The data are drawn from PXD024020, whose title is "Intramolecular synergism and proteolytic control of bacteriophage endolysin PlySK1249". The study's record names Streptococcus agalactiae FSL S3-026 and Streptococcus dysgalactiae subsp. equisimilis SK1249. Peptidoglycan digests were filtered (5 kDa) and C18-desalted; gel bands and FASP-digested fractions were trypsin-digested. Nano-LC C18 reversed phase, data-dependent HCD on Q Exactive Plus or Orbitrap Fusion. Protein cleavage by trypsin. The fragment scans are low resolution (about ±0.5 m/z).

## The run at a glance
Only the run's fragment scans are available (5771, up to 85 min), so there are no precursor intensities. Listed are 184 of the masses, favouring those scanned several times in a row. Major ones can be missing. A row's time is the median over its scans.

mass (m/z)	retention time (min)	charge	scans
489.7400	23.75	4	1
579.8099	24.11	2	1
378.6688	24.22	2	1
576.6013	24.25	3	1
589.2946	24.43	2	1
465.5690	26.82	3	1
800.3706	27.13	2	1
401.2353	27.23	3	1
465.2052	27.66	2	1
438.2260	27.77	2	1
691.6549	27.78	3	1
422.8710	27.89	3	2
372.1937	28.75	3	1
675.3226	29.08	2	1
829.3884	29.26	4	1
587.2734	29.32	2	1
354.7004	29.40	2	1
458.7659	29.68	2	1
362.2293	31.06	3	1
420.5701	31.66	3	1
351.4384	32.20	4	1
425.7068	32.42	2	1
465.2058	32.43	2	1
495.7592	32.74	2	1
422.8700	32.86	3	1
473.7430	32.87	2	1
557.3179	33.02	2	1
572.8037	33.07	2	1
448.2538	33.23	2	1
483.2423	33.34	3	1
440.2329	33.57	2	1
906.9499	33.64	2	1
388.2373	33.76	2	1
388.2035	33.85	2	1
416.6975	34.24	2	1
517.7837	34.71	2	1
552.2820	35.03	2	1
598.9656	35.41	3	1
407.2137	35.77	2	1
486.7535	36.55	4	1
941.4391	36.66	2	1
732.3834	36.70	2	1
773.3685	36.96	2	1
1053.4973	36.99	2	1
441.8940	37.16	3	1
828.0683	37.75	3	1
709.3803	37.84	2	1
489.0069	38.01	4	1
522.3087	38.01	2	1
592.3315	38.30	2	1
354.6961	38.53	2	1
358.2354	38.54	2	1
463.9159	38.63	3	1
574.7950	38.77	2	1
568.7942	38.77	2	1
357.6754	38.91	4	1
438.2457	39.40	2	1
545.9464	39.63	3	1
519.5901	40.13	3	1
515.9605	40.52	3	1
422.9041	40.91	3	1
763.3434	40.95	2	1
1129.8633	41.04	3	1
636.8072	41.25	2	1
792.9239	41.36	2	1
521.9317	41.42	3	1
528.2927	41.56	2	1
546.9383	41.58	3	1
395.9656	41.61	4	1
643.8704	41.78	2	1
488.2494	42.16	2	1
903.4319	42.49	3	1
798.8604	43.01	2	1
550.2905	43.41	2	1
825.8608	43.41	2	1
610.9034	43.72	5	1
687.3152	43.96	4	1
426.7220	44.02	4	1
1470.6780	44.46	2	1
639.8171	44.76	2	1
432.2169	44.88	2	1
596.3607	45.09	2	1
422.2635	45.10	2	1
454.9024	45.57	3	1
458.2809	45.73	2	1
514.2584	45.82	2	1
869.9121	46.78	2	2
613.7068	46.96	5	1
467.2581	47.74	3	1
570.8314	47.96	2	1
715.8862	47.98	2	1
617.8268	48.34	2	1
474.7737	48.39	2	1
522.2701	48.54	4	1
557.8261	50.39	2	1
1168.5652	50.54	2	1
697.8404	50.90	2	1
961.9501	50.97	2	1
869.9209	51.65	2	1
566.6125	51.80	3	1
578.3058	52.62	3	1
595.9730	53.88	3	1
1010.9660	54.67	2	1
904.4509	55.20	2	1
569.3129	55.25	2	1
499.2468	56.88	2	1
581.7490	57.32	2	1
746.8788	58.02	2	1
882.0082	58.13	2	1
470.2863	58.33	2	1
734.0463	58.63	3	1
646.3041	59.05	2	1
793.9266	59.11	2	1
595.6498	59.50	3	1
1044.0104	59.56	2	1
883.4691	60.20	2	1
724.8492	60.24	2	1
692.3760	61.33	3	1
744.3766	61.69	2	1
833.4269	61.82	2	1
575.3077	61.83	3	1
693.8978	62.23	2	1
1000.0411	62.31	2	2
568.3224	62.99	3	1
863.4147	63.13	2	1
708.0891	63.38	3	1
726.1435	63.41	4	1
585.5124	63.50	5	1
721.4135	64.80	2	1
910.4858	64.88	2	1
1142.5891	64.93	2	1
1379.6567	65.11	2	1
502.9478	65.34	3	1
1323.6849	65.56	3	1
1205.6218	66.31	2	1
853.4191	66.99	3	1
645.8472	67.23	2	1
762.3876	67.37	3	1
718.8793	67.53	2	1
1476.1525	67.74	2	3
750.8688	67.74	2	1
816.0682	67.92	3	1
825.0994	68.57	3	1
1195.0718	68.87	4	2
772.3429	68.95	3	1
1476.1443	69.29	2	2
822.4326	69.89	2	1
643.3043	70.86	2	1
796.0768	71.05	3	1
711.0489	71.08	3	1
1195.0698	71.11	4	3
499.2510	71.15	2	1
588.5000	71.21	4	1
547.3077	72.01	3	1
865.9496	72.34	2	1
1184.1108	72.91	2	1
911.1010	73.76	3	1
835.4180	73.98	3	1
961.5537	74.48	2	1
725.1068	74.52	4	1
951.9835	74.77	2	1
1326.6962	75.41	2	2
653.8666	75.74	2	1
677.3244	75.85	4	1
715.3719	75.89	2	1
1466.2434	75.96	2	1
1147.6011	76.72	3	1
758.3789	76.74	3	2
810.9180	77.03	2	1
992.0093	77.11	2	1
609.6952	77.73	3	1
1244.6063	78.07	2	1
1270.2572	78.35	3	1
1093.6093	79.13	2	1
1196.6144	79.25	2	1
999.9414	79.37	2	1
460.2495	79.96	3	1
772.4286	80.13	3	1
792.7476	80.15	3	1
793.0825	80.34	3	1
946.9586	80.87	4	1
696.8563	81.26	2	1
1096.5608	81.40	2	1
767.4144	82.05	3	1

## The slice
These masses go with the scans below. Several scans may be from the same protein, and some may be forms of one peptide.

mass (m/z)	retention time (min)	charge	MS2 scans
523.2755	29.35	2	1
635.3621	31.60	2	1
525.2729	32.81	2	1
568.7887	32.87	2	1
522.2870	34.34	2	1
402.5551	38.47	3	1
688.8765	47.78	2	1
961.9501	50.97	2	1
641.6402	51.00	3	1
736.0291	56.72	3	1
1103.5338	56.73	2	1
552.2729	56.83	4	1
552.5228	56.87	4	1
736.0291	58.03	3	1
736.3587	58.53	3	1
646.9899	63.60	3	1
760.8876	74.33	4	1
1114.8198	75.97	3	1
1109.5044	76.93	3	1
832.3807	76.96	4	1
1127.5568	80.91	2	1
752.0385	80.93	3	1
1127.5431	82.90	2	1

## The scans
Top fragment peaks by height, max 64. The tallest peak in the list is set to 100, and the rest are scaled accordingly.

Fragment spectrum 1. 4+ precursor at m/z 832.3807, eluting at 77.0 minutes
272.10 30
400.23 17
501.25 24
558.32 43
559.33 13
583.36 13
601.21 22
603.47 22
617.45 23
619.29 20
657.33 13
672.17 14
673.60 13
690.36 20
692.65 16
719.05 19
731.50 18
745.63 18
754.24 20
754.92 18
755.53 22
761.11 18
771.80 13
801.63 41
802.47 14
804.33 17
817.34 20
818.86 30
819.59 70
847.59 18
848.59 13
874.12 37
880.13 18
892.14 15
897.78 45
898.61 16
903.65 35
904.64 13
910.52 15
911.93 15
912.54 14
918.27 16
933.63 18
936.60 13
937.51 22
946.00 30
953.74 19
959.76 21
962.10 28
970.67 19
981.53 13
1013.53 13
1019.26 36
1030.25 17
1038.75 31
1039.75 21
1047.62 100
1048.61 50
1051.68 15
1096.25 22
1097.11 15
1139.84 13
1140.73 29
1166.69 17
Assignment: EMATWAGNWWGNGGDWAASAASAGYTVGTQPR 90%
Protein: Glucan-binding protein B (ssaA2, A0AB38VIT6)
Fragment ions: 272.10 (y2), 400.23 (y3), 501.25 (y4), 558.32 (y5), 559.33 (y5 isotope), 601.21 (b5-H2O), 619.29 (b5), 657.33 (y6), 690.36 (b6), 719.05 (y15^2+), 754.24 (y16^2+), 847.59 (y17^2+), 910.52 (b16^2+), 933.63 (y19^2+), 946.00 (b17^2+), 962.10 (y20^2+), 981.53 (b18^2+), 1019.26 (y21^2+), 1047.62 (y22^2+), 1096.25 (b21^2+), 1140.73 (y23^2+)

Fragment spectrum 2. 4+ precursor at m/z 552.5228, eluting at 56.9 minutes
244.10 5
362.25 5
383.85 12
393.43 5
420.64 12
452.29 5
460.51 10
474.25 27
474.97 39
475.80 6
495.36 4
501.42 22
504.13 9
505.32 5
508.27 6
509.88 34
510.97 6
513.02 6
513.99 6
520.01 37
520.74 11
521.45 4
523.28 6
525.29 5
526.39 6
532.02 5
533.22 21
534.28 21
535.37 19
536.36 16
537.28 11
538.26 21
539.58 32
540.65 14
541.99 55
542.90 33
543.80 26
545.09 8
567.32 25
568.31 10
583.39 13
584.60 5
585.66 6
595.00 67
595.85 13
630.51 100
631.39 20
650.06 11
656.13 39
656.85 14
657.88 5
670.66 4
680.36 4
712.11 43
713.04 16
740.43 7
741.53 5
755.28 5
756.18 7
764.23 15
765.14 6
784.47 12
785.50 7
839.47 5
Assignment: IQVLESNYAGHQWIDNYR selected as M+1 95%
Protein: Glucan-binding protein B (ssaA2, A0AB38VIT6)
Fragment ions: 420.64 (y10^3+), 452.29 (y3), 474.97 (y11^3+), 509.88 (b9^2+), 538.26 (b10^2+), 541.99 (y13^3+), 567.32 (y4), 568.31 (y4 isotope), 583.39 (b5), 595.00 (y9^2+), 630.51 (y10^2+), 680.36 (y5), 712.11 (y11^2+), 764.23 (b13^2+), 784.47 (b7), 785.50 (b7 isotope)

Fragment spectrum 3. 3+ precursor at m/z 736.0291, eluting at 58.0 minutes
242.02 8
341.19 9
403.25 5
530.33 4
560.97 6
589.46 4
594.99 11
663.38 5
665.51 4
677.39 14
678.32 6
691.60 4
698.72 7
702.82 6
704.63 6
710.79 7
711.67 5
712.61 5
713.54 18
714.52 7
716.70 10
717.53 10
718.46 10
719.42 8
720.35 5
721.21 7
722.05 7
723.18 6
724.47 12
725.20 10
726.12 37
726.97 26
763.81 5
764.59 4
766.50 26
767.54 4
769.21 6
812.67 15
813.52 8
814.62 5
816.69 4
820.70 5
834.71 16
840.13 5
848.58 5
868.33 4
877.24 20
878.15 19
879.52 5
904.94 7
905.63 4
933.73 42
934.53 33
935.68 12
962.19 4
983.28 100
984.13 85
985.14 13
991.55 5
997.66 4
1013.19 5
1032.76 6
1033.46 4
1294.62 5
Assignment: IQVLESNYAGHQWIDNYR 99%
Protein: Glucan-binding protein B (ssaA2, A0AB38VIT6)
Fragment ions: 242.02 (b2), 341.19 (b3), 594.99 (y9^2+), 663.38 (y5-NH3), 763.81 (b13^2+), 766.50 (b7-H2O), 767.54 (b7-H2O isotope), 812.67 (y13^2+), 820.70 (b14^2+), 877.24 (y14^2+), 933.73 (y15^2+), 983.28 (y16^2+)

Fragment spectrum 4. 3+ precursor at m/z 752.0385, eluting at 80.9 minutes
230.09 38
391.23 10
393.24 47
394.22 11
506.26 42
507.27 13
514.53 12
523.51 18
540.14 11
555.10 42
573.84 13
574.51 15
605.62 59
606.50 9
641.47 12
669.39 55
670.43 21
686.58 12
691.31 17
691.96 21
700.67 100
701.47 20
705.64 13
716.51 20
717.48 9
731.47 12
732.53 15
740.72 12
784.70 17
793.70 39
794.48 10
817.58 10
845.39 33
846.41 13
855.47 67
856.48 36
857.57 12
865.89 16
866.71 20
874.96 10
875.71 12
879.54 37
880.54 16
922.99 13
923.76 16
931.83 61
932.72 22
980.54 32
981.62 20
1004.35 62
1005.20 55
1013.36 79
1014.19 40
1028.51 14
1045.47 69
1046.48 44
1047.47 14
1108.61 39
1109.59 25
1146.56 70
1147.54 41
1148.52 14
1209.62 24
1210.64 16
Assignment: GWFDPQNTVTPGVVSYIYPN 90%
Protein: a variant or close relative of Glucan-binding protein B (ssaA2, A0AB38VIT6)
Fragment ions: 230.09 (y2), 391.23 (b3), 393.24 (y3), 394.22 (y3 isotope), 506.26 (y4 or b4), 573.84 (b10^2+), 669.39 (y5), 670.43 (y5 isotope), 700.67 (b13^2+), 731.47 (b6), 793.70 (b15^2+), 845.39 (b7), 846.41 (b7 isotope), 855.47 (y7), 856.48 (y7 isotope), 874.96 (b16^2+), 931.83 (b17^2+), 1013.36 (b18^2+), 1028.51 (b9-NH3), 1045.47 (b9), 1046.48 (b9 isotope), 1108.61 (y10), 1109.59 (y10 isotope), 1146.56 (b10), 1147.54 (b10 isotope), 1209.62 (y11), 1210.64 (y11 isotope)

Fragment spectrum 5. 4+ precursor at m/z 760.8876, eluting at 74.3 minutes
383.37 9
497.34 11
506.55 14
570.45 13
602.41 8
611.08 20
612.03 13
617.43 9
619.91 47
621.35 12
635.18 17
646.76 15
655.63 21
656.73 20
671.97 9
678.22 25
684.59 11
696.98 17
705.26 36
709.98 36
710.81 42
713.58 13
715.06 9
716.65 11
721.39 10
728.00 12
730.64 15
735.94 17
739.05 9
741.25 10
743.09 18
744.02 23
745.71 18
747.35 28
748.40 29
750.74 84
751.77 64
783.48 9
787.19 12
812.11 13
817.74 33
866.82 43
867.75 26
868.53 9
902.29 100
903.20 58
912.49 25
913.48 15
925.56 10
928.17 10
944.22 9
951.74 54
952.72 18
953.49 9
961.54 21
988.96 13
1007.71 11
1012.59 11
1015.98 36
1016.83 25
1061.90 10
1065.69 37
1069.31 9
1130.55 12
Assignment: HEGDTGSVEVQVAVLTWEINHLNDHIK 95%
Protein: Small ribosomal subunit protein uS15 (rpsO, Q8E7F7)
Fragment ions: 570.45 (b11^2+), 619.91 (b12^2+), 655.63 (b13^2+), 705.26 (b14^2+), 709.98 (y11^2+), 710.81 (y18^3+), 721.39 (y6-H2O), 783.48 (b8), 812.11 (b16^2+), 866.82 (y14^2+), 902.29 (y15^2+), 912.49 (b9), 913.48 (b9 isotope), 951.74 (y16^2+), 1015.98 (y17^2+)

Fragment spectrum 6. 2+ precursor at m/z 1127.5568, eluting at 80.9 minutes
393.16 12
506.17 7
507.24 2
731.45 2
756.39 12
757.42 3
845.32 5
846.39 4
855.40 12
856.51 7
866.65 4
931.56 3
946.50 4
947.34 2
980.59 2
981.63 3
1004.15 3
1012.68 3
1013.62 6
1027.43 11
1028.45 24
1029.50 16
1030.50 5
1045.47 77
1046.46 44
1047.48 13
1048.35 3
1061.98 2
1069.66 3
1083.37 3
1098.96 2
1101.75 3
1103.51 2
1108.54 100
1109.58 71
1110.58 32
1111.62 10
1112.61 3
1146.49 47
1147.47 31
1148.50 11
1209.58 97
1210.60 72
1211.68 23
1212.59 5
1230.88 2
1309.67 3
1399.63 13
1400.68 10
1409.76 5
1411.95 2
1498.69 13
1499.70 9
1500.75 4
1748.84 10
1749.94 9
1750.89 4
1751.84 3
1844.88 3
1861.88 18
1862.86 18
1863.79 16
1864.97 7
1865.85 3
Same neutral mass as scan 4, in a different charge state and at about the same time. Recurring here: that scan's b6, b7, b9, b10, y3, y7, y10 and y11.
Assignment: GWFDPQNTVTPGVVSYIYPN 90%
Protein: a variant or close relative of Glucan-binding protein B (ssaA2, A0AB38VIT6)
Fragment ions: 393.16 (y3), 731.45 (b6), 756.39 (y6), 757.42 (y6 isotope), 845.32 (b7), 855.40 (y7), 856.51 (y7 isotope), 946.50 (b8), 947.34 (b8 isotope), 1027.43 (b9-H2O), 1028.45 (b9-NH3), 1029.50 (b9-NH3 isotope), 1045.47 (b9), 1046.46 (b9 isotope), 1108.54 (y10), 1109.58 (y10 isotope), 1146.49 (b10), 1147.47 (b10 isotope), 1209.58 (y11), 1210.60 (y11 isotope), 1399.63 (b13), 1400.68 (b13 isotope), 1409.76 (y13), 1498.69 (b14), 1499.70 (b14 isotope), 1748.84 (y16 or b16), 1844.88 (b17-NH3), 1861.88 (b17), 1862.86 (b17 isotope)

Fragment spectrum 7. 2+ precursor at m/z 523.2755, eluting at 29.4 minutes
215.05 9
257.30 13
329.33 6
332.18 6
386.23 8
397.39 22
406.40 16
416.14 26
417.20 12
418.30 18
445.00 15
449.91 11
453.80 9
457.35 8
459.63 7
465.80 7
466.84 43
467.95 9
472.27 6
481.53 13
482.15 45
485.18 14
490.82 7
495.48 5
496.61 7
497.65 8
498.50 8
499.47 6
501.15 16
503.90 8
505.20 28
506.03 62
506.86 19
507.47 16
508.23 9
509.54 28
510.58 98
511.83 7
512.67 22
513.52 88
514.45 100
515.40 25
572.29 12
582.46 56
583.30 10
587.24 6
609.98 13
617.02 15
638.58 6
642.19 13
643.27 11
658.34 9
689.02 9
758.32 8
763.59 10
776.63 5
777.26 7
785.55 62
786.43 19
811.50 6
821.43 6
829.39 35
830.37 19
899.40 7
Assignment: SENNRIANK 35%
Protein: ABC transporter membrane-spanning permease, Pep export, Vex3 (macB_2, X5K1E5), if the peptide is right
Fragment ions: 332.18 (y3), 445.00 (b4 or y4), 514.45 (prec-H2O^2+), 829.39 (y7), 830.37 (y7 isotope), 899.40 (b8)

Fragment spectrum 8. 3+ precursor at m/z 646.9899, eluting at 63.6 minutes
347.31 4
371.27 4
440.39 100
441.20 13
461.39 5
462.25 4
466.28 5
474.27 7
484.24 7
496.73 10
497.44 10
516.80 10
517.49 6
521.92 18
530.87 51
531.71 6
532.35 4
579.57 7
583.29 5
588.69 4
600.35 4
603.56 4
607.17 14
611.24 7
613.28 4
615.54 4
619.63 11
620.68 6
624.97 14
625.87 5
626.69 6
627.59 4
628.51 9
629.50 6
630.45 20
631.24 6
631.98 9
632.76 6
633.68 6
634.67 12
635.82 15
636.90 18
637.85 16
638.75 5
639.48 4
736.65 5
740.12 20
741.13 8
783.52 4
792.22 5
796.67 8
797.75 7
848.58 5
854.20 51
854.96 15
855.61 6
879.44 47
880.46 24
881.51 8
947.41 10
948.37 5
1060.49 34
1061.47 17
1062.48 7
Assignment: TMDIGGDKELPYFDLPK 99%
Protein: Phosphoenolpyruvate-protein phosphotransferase (ptsP, A0AAW6XUX2)
Fragment ions: 440.39 (y7^2+), 461.39 (b4), 474.27 (b9^2+), 496.73 (y8^2+), 521.92 (b10-H2O^2+), 530.87 (b10^2+), 740.12 (y13^2+), 848.58 (b15^2+), 854.20 (y15^2+), 879.44 (y7), 880.46 (y7 isotope), 947.41 (b9), 948.37 (b9 isotope), 1060.49 (b10), 1061.47 (b10 isotope)

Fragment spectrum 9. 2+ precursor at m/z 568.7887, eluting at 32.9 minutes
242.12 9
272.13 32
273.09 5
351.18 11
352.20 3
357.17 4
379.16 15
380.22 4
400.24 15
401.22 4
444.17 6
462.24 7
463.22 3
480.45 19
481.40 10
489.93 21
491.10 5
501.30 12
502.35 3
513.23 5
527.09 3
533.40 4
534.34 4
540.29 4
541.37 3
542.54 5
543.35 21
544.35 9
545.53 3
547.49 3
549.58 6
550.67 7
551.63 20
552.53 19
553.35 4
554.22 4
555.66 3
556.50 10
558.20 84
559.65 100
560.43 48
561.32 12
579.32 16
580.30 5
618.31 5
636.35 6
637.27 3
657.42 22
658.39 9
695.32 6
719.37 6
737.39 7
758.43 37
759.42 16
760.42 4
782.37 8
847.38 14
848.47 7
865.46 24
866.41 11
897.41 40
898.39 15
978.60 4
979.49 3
Relative to scan 1, the neutral mass is about 2189.93 Da lighter. Shared peaks include scan 1's y2, y3, y4, y5 and y6.
Assignment: SAGYTVGTQPR 99%
Protein: Glucan-binding protein B (ssaA2, A0AB38VIT6)
Fragment ions: 272.13 (y2), 351.18 (a4), 379.16 (b4), 380.22 (b4 isotope), 400.24 (y3), 401.22 (y3 isotope), 462.24 (b5-H2O), 463.22 (b5-H2O isotope), 489.93 (y9^2+), 501.30 (y4), 502.35 (y4 isotope), 540.29 (y5-H2O), 558.20 (y5), 559.65 (prec-H2O^2+), 579.32 (b6), 580.30 (b6 isotope), 618.31 (b7-H2O), 636.35 (b7), 637.27 (b7 isotope), 657.42 (y6), 658.39 (y6 isotope), 719.37 (b8-H2O), 737.39 (b8), 758.43 (y7), 759.42 (y7 isotope), 847.38 (b9-H2O), 865.46 (b9), 866.41 (b9 isotope), 978.60 (y9), 979.49 (y9 isotope)

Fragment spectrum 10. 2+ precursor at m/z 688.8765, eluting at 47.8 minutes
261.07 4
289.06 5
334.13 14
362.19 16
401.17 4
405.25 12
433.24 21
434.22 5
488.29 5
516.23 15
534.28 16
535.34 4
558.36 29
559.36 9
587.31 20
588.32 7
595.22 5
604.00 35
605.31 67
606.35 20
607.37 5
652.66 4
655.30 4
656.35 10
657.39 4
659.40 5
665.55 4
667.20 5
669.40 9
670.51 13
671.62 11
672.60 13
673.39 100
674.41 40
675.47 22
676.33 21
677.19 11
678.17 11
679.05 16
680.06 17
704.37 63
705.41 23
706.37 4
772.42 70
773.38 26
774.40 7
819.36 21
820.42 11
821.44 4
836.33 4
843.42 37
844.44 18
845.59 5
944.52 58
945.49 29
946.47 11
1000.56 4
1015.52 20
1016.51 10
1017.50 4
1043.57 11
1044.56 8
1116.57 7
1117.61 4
Assignment: VAYVTAVDPVTNK 99%
Protein: Glucan-binding protein B (ssaA2, A0AB38VIT6)
Fragment ions: 261.07 (y2), 334.13 (b3), 362.19 (y3), 405.25 (a4), 433.24 (b4), 434.22 (b4 isotope), 516.23 (b5-H2O), 534.28 (b5), 535.34 (b5 isotope), 558.36 (y5), 559.36 (y5 isotope), 587.31 (b6-H2O), 604.00 (y11^2+), 605.31 (b6), 606.35 (b6 isotope), 655.30 (y6-H2O), 656.35 (y6-NH3), 657.39 (y6-NH3 isotope), 673.39 (y6), 674.41 (y6 isotope), 680.06 (prec-H2O^2+), 704.37 (b7), 705.41 (b7 isotope), 772.42 (y7), 773.38 (y7 isotope), 819.36 (b8), 820.42 (b8 isotope), 843.42 (y8), 844.44 (y8 isotope), 944.52 (y9), 945.49 (y9 isotope), 1015.52 (b10), 1016.51 (b10 isotope), 1043.57 (y10), 1044.56 (y10 isotope), 1116.57 (b11), 1117.61 (b11 isotope)

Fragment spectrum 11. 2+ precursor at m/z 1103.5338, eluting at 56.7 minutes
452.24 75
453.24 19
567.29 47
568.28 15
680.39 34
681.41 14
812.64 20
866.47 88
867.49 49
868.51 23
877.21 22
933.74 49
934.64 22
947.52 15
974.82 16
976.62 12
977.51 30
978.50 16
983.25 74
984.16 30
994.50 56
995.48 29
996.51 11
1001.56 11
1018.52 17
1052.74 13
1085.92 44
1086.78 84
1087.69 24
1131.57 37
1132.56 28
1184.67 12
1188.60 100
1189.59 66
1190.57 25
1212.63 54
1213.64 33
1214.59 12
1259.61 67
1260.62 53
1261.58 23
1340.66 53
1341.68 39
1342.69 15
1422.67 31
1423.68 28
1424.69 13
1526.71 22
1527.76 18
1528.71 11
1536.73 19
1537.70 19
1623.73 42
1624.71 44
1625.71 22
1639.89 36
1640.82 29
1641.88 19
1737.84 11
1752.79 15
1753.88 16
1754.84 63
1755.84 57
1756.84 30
The same neutral mass as scan 3, in a different charge state. Recurring here: that scan's y13^2+, y14^2+, y15^2+ and y16^2+.
Assignment: IQVLESNYAGHQWIDNYR 99%
Protein: Glucan-binding protein B (ssaA2, A0AB38VIT6)
Fragment ions: 452.24 (y3), 453.24 (y3 isotope), 567.29 (y4), 568.28 (y4 isotope), 680.39 (y5), 681.41 (y5 isotope), 812.64 (y13^2+), 866.47 (y6), 867.49 (y6 isotope), 877.21 (y14^2+), 933.74 (y15^2+), 947.52 (b8), 977.51 (y7-NH3), 978.50 (y7-NH3 isotope), 983.25 (y16^2+), 994.50 (y7), 995.48 (y7 isotope), 1001.56 (b9-NH3), 1018.52 (b9), 1131.57 (y8), 1132.56 (y8 isotope), 1184.67 (a11), 1188.60 (y9), 1189.59 (y9 isotope), 1212.63 (b11), 1213.64 (b11 isotope), 1259.61 (y10), 1260.62 (y10 isotope), 1340.66 (b12), 1341.68 (b12 isotope), 1422.67 (y11), 1423.68 (y11 isotope), 1526.71 (b13), 1527.76 (b13 isotope), 1536.73 (y12), 1537.70 (y12 isotope), 1623.73 (y13), 1624.71 (y13 isotope), 1639.89 (b14), 1640.82 (b14 isotope), 1737.84 (b15-NH3), 1752.79 (y14), 1753.88 (y14 isotope), 1754.84 (b15), 1755.84 (b15 isotope)

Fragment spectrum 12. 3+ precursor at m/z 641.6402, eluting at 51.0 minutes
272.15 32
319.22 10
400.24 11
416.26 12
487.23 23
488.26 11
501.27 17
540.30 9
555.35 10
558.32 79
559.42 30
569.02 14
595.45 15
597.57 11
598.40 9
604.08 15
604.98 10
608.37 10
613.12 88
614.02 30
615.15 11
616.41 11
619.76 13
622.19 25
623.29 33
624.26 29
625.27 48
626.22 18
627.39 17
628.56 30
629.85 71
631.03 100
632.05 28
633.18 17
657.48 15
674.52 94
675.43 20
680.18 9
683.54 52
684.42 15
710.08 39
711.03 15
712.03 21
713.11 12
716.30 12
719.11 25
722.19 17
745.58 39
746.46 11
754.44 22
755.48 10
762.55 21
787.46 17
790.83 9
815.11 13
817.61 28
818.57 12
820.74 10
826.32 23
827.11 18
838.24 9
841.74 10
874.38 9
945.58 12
Against scan 9, the neutral mass is about 786.34 Da heavier. The peaks in common include scan 9's y2, y3, y4 and y6.
Assignment: GGDWAASAASAGYTVGTQPR 99%
Protein: Glucan-binding protein B (ssaA2, A0AB38VIT6)
Fragment ions: 272.15 (y2), 400.24 (y3), 416.26 (b4), 487.23 (b5), 501.27 (y4), 540.30 (y5-H2O or b6-H2O), 558.32 (y5 or b6), 569.02 (y11^2+), 657.48 (y6), 674.52 (b15-H2O^2+ or y14-H2O^2+), 683.54 (y14^2+ or b15^2+), 712.03 (b16^2+), 716.30 (b8), 719.11 (y15^2+), 754.44 (y16^2+), 762.55 (b17^2+), 787.46 (b9), 826.32 (b18^2+), 874.38 (b10), 945.58 (b11)

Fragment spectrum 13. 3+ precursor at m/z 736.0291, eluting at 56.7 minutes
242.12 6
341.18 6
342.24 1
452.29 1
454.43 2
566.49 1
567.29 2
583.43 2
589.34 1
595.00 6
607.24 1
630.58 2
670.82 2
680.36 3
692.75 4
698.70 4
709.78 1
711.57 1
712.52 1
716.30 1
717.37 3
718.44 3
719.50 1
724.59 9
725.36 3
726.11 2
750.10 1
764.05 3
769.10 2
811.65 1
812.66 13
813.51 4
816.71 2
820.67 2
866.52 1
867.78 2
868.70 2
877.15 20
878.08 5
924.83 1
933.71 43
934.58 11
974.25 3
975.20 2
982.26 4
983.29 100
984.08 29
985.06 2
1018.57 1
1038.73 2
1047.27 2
Same precursor as scan 3. Shared peaks include that scan's b2, b3, b13^2+, y9^2+, y13^2+, y14^2+, y15^2+ and y16^2+.
Assignment: IQVLESNYAGHQWIDNYR 99%
Protein: Glucan-binding protein B (ssaA2, A0AB38VIT6)
Fragment ions: 242.12 (b2), 341.18 (b3), 454.43 (b4), 595.00 (y9^2+), 630.58 (y10^2+), 680.36 (y5), 764.05 (b13^2+), 769.10 (y12^2+), 812.66 (y13^2+), 877.15 (y14^2+), 933.71 (y15^2+), 983.29 (y16^2+), 1047.27 (y17^2+)

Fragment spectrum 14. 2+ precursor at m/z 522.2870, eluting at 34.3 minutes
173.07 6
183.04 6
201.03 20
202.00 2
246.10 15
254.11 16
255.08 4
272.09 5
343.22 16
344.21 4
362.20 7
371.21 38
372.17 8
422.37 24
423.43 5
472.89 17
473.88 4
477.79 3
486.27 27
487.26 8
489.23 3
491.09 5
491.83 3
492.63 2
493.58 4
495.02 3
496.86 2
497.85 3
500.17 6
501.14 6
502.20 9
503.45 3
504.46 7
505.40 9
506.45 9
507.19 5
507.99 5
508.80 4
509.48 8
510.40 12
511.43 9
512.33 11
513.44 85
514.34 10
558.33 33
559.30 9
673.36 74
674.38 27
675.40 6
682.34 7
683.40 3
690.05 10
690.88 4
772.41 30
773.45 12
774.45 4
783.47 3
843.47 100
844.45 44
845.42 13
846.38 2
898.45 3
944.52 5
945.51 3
Relative to scan 10, this peptide measures about 333.18 Da lighter. Recurring here: scan 10's y3, y5, y6, y7, y8 and y9. Moved by the same mass: that scan's b5 to 201.03 (b2 here), b6 to 272.09 (b3 here), b7 to 371.21 (b4 here), b8 to 486.27 (b5 here), b10 to 682.34 (b7 here).
Assignment: VTAVDPVTNK 90%
Protein: Glucan-binding protein B (ssaA2, A0AB38VIT6)
Fragment ions: 173.07 (a2), 183.04 (b2-H2O), 201.03 (b2), 254.11 (b3-H2O), 272.09 (b3), 343.22 (a4), 362.20 (y3), 371.21 (b4), 372.17 (b4 isotope), 422.37 (y8^2+), 472.89 (y9^2+), 486.27 (b5), 487.26 (b5 isotope), 513.44 (prec-H2O^2+), 558.33 (y5), 559.30 (y5 isotope), 673.36 (y6), 674.38 (y6 isotope), 682.34 (b7), 683.40 (b7 isotope), 772.41 (y7), 773.45 (y7 isotope), 783.47 (b8), 843.47 (y8), 844.45 (y8 isotope), 944.52 (y9), 945.51 (y9 isotope)

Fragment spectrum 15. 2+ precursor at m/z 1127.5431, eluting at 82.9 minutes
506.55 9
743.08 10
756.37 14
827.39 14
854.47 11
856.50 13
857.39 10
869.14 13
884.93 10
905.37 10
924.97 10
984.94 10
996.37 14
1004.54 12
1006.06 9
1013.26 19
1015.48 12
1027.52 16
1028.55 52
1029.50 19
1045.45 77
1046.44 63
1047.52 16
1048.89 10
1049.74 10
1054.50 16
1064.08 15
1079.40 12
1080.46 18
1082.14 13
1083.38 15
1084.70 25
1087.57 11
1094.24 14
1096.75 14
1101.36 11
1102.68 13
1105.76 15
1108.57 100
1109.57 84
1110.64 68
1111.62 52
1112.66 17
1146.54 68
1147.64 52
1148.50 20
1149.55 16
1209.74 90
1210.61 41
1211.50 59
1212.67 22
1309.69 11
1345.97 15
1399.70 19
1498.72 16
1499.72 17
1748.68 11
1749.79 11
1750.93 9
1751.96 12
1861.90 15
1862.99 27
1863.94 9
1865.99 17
The same neutral mass as scan 4, in a different charge state, but 2 min later. Recurring here: scan 4's b9, b10, y10 and y11.
Assignment: GWFDPQNTVTPGVVSYIYPN 90%
Protein: a variant or close relative of Glucan-binding protein B (ssaA2, A0AB38VIT6)
Fragment ions: 756.37 (y6), 827.39 (b7-H2O), 1027.52 (b9-H2O), 1028.55 (b9-NH3), 1029.50 (b9-NH3 isotope), 1045.45 (b9), 1046.44 (b9 isotope), 1108.57 (y10), 1109.57 (y10 isotope), 1146.54 (b10), 1147.64 (b10 isotope), 1209.74 (y11), 1210.61 (y11 isotope), 1399.70 (b13), 1498.72 (b14), 1499.72 (b14 isotope), 1861.90 (b17), 1863.94 (y17)

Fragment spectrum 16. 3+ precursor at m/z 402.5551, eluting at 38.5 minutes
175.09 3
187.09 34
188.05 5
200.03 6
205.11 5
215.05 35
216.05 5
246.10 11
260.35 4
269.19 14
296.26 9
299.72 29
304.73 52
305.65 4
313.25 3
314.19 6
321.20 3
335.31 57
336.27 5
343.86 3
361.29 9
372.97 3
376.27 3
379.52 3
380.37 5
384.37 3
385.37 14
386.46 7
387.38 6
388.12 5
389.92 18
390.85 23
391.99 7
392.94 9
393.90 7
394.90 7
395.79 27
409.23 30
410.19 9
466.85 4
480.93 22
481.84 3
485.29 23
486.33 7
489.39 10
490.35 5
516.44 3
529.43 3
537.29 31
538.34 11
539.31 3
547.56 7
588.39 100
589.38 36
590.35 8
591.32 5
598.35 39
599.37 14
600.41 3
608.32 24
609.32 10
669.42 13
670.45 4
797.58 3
Assignment: KNEIIAQYAR 90%
Protein: Small ribosomal subunit protein uS15 (rpsO, Q8E7F7)
Fragment ions: 175.09 (y1), 187.09 (b3^2+), 215.05 (a2), 246.10 (y2), 269.19 (y4^2+), 299.72 (b5^2+), 304.73 (y5^2+), 335.31 (b6^2+), 361.29 (y6^2+), 409.23 (y3), 410.19 (y3 isotope), 480.93 (b8^2+), 485.29 (b4), 486.33 (b4 isotope), 516.44 (b9^2+), 537.29 (y4), 538.34 (y4 isotope), 598.35 (b5), 599.37 (b5 isotope), 608.32 (y5), 609.32 (y5 isotope), 669.42 (b6), 670.45 (b6 isotope), 797.58 (b7)

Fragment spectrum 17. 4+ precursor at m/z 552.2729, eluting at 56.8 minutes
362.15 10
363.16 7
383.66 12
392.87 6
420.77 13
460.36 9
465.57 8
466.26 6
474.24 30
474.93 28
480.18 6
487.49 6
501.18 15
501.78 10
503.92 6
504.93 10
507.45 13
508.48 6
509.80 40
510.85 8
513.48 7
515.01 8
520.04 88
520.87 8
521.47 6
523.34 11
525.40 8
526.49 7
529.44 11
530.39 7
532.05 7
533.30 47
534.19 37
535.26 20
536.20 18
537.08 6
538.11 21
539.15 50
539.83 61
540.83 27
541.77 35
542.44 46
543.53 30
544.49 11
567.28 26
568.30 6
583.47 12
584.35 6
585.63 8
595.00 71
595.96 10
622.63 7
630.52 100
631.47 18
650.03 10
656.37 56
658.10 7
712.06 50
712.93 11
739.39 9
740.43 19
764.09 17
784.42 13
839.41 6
The same neutral mass as scan 13, at another charge and at about the same time. Shared peaks include that scan's b13^2+, y9^2+ and y10^2+.
Assignment: IQVLESNYAGHQWIDNYR 90%
Protein: Glucan-binding protein B (ssaA2, A0AB38VIT6)
Fragment ions: 420.77 (y10^3+), 509.80 (b9^2+), 529.44 (b10-H2O^2+), 567.28 (y4), 568.30 (y4 isotope), 583.47 (b5), 595.00 (y9^2+), 630.52 (y10^2+), 712.06 (y11^2+), 764.09 (b13^2+), 784.42 (b7)

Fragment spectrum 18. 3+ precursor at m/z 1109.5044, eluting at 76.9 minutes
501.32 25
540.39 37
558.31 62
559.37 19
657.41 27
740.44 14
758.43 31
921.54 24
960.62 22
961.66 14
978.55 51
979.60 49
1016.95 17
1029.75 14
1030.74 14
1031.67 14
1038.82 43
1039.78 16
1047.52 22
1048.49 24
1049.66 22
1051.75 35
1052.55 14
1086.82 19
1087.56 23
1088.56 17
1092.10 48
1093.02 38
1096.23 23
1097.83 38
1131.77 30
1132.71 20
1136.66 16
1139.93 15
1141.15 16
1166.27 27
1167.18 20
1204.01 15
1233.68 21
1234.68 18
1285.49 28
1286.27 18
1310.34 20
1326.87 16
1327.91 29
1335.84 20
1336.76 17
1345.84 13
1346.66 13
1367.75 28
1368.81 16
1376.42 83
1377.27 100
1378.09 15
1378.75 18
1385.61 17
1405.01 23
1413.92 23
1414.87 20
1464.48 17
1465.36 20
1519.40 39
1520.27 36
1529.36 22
Same neutral mass as scan 1, in a different charge state and at about the same time. Shared peaks include scan 1's b21^2+, y4, y5 and y6.
Assignment: EMATWAGNWWGNGGDWAASAASAGYTVGTQPR 90%
Protein: Glucan-binding protein B (ssaA2, A0AB38VIT6)
Fragment ions: 501.32 (y4), 558.31 (y5), 559.37 (y5 isotope), 657.41 (y6), 740.44 (y7-H2O), 758.43 (y7), 921.54 (y8), 978.55 (y9), 1047.52 (b9 or y22^2+), 1051.75 (b20-H2O^2+), 1096.23 (b21^2+), 1136.66 (y11), 1166.27 (b23-H2O^2+), 1233.68 (y24^2+ or b10), 1335.84 (b26^2+), 1345.84 (y27-H2O^2+), 1376.42 (b27-H2O^2+), 1413.92 (b28^2+), 1464.48 (b29^2+), 1519.40 (b30-H2O^2+)

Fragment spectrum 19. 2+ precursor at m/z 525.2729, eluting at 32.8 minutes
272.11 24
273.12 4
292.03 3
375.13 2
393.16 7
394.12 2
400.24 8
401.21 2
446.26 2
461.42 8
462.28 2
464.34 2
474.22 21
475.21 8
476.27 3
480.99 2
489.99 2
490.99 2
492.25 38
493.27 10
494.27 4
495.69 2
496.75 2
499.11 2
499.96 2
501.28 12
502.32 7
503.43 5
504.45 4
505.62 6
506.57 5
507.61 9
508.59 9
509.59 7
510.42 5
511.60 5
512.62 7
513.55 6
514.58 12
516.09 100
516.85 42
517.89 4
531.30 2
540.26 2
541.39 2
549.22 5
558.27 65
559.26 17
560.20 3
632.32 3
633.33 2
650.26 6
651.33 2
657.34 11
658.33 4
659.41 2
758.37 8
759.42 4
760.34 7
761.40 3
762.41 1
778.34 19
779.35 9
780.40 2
Compared with scan 9, the neutral mass is about 87.03 Da lighter. Recurring here: scan 9's y2, y3, y4, y5, y6 and y7. Shifted by that mass: that scan's b4 to 292.03 (b3 here), b6 to 492.25 (b5 here), b7 to 549.22 (b6 here), b8 to 650.26 (b7 here), b9 to 778.34 (b8 here).
Assignment: AGYTVGTQPR 99%
Protein: Glucan-binding protein B (ssaA2, A0AB38VIT6)
Fragment ions: 272.11 (y2), 292.03 (b3), 393.16 (b4), 394.12 (b4 isotope), 400.24 (y3), 401.21 (y3 isotope), 474.22 (b5-H2O), 475.21 (b5-H2O isotope), 492.25 (b5), 493.27 (b5 isotope), 501.28 (y4), 516.09 (prec-H2O^2+), 549.22 (b6), 558.27 (y5), 559.26 (y5 isotope), 632.32 (b7-H2O), 650.26 (b7), 651.33 (b7 isotope), 657.34 (y6), 658.33 (y6 isotope), 758.37 (y7), 759.42 (y7 isotope), 760.34 (b8-H2O), 778.34 (b8), 779.35 (b8 isotope)

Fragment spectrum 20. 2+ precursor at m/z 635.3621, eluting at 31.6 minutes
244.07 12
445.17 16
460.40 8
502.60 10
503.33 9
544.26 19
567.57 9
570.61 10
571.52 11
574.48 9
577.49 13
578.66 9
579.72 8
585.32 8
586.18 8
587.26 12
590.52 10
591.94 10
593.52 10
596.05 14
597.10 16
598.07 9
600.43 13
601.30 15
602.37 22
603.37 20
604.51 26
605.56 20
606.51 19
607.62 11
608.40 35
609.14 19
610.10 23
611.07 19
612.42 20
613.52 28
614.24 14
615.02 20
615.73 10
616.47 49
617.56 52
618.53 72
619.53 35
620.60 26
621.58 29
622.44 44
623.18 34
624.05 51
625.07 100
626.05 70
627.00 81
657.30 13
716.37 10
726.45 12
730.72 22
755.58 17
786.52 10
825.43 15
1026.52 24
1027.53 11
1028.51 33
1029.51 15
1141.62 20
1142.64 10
Assignment: KINQEIVSNPK 99%
Protein: Protein of uncharacterized function (DUF3801) (NCTC8184_01236, A0AB38VLH0)
Fragment ions: 244.07 (y2), 445.17 (y4), 544.26 (y5), 571.52 (y10^2+), 657.30 (y6), 726.45 (b6), 786.52 (y7), 825.43 (b7), 1026.52 (b9), 1027.53 (b9 isotope), 1028.51 (y9), 1029.51 (y9 isotope), 1141.62 (y10), 1142.64 (y10 isotope)

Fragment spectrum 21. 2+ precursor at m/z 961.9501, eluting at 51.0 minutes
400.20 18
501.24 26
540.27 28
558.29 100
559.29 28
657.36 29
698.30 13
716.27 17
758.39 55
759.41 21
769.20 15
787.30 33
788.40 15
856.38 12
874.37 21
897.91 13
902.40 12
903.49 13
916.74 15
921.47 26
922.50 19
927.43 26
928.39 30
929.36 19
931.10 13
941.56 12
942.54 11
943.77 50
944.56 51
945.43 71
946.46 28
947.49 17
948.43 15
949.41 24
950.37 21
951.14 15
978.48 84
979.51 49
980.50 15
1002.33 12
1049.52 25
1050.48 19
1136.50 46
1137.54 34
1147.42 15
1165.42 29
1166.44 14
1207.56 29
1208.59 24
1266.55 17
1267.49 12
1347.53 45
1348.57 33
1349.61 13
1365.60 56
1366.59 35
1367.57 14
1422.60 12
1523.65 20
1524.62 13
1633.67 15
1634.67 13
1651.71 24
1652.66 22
The same neutral mass as scan 12, at another charge and at about the same time. Recurring here: scan 12's b8, b9, b10, b11, y3, y4 and y6.
Assignment: GGDWAASAASAGYTVGTQPR 99%
Protein: Glucan-binding protein B (ssaA2, A0AB38VIT6)
Fragment ions: 400.20 (y3), 501.24 (y4), 540.27 (y5-H2O or b6-H2O), 558.29 (y5), 559.29 (y5 isotope), 657.36 (y6), 698.30 (b8-H2O), 716.27 (b8), 758.39 (y7), 759.41 (y7 isotope), 787.30 (b9), 788.40 (b9 isotope), 856.38 (b10-H2O), 874.37 (b10), 903.49 (y8-H2O), 921.47 (y8), 922.50 (y8 isotope), 927.43 (b11-H2O), 945.43 (b11), 946.46 (b11 isotope), 978.48 (y9), 979.51 (y9 isotope), 1002.33 (b12), 1049.52 (y10), 1050.48 (y10 isotope), 1136.50 (y11), 1137.54 (y11 isotope), 1147.42 (b13-H2O), 1165.42 (b13), 1166.44 (b13 isotope), 1207.56 (y12), 1208.59 (y12 isotope), 1266.55 (b14), 1267.49 (b14 isotope), 1347.53 (b15-H2O), 1348.57 (b15-H2O isotope), 1365.60 (y14 or b15), 1422.60 (b16), 1523.65 (b17), 1524.62 (b17 isotope), 1633.67 (b18-H2O), 1651.71 (b18), 1652.66 (b18 isotope)

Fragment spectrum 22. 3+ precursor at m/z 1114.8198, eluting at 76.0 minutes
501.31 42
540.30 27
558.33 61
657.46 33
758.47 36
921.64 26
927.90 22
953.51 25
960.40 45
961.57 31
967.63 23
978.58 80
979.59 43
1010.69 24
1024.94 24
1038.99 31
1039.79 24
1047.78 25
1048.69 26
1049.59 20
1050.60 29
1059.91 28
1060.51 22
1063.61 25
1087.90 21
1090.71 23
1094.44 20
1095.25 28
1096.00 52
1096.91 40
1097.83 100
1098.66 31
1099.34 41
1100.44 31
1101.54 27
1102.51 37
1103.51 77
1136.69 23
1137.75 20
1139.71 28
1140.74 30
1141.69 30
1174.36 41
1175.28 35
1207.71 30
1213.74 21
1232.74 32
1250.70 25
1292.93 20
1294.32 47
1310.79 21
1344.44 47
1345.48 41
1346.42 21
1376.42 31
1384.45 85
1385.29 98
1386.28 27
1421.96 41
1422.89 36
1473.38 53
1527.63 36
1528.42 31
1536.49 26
Compared with scan 1, this peptide measures about 15.94 Da heavier. Shared peaks include scan 1's y4, y5, y6, y22^2+ and y23^2+.
Assignment: EM(+15.99)ATWAGNWWGNGGDWAASAASAGYTVGTQPR 85%
Protein: Glucan-binding protein B (ssaA2, A0AB38VIT6)
Fragment ions: 501.31 (y4), 540.30 (y5-H2O), 558.33 (y5), 657.46 (y6), 758.47 (y7), 921.64 (y8), 978.58 (y9), 979.59 (y9 isotope), 1047.78 (y22^2+), 1049.59 (y10), 1063.61 (b9), 1095.25 (b21-H2O^2+), 1136.69 (y11), 1137.75 (y11 isotope), 1140.74 (y23^2+), 1207.71 (y12), 1292.93 (b25^2+), 1421.96 (b28^2+), 1536.49 (b30^2+)

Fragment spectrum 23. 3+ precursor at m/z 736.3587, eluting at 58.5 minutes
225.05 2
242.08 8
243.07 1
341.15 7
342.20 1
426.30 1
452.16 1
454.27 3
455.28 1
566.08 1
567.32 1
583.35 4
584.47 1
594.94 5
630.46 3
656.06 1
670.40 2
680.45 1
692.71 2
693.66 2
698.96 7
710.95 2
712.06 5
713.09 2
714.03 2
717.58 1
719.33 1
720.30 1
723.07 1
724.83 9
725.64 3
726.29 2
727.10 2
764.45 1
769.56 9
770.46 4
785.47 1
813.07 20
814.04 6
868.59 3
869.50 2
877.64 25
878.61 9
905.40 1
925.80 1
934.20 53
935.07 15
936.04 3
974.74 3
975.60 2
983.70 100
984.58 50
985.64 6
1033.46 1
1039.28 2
Against scan 3, the neutral mass is about 0.99 Da heavier. Recurring here: scan 3's b2, b3, y9^2+, y13^2+, y14^2+, y15^2+ and y16^2+.
Assignment: IQVLESN(+0.98)YAGHQWIDNYR 98%
Protein: Glucan-binding protein B (ssaA2, A0AB38VIT6)
Fragment ions: 242.08 (b2), 341.15 (b3), 454.27 (b4), 583.35 (b5), 584.47 (b5 isotope), 594.94 (y9^2+), 630.46 (y10^2+), 698.96 (y17^3+), 712.06 (y11^2+), 769.56 (y12^2+), 813.07 (y13^2+), 877.64 (y14^2+), 934.20 (y15^2+), 983.70 (y16^2+)

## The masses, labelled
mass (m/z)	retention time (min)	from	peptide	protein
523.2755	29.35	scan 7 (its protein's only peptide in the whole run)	SENNRIANK (only a guess)	ABC transporter membrane-spanning permease, Pep export, Vex3 (X5K1E5), if the peptide is right (rests on one peptide)
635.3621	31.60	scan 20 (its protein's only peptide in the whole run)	KINQEIVSNPK	Protein of uncharacterized function (DUF3801) (A0AB38VLH0) (rests on one peptide)
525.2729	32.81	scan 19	AGYTVGTQPR	ssaA2
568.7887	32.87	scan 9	SAGYTVGTQPR	ssaA2
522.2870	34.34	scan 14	VTAVDPVTNK	ssaA2
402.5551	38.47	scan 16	KNEIIAQYAR	rpsO
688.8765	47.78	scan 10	VAYVTAVDPVTNK	ssaA2
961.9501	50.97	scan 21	GGDWAASAASAGYTVGTQPR	ssaA2
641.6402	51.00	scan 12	GGDWAASAASAGYTVGTQPR	ssaA2
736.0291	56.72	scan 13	IQVLESNYAGHQWIDNYR	ssaA2
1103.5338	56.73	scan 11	IQVLESNYAGHQWIDNYR	ssaA2
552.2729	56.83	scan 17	IQVLESNYAGHQWIDNYR	ssaA2
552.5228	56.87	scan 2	IQVLESNYAGHQWIDNYR selected as M+1	ssaA2
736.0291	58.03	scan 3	IQVLESNYAGHQWIDNYR	ssaA2
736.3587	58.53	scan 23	IQVLESN(+0.98)YAGHQWIDNYR	ssaA2
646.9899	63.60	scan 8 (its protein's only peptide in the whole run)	TMDIGGDKELPYFDLPK	ptsP (rests on one peptide)
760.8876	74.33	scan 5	HEGDTGSVEVQVAVLTWEINHLNDHIK	rpsO
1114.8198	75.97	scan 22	EM(+15.99)ATWAGNWWGNGGDWAASAASAGYTVGTQPR	ssaA2
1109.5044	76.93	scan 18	EMATWAGNWWGNGGDWAASAASAGYTVGTQPR	ssaA2
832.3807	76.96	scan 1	EMATWAGNWWGNGGDWAASAASAGYTVGTQPR	ssaA2
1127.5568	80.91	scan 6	GWFDPQNTVTPGVVSYIYPN	a variant or close relative of ssaA2
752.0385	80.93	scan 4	GWFDPQNTVTPGVVSYIYPN	a variant or close relative of ssaA2
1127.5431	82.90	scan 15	GWFDPQNTVTPGVVSYIYPN	a variant or close relative of ssaA2

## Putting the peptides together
- Scans 1, 2, 3, 4, 6, 9, 10, 11, 12, 13, 14, 15, 17, 18, 19, 21, 22 and 23: 8 peptides of Glucan-binding protein B (ssaA2, A0AB38VIT6) or of its close relatives.
- Scans 5 and 16: 2 peptides of Small ribosomal subunit protein uS15 (rpsO, Q8E7F7). These scans cover residues 8-44 of its 89 residues.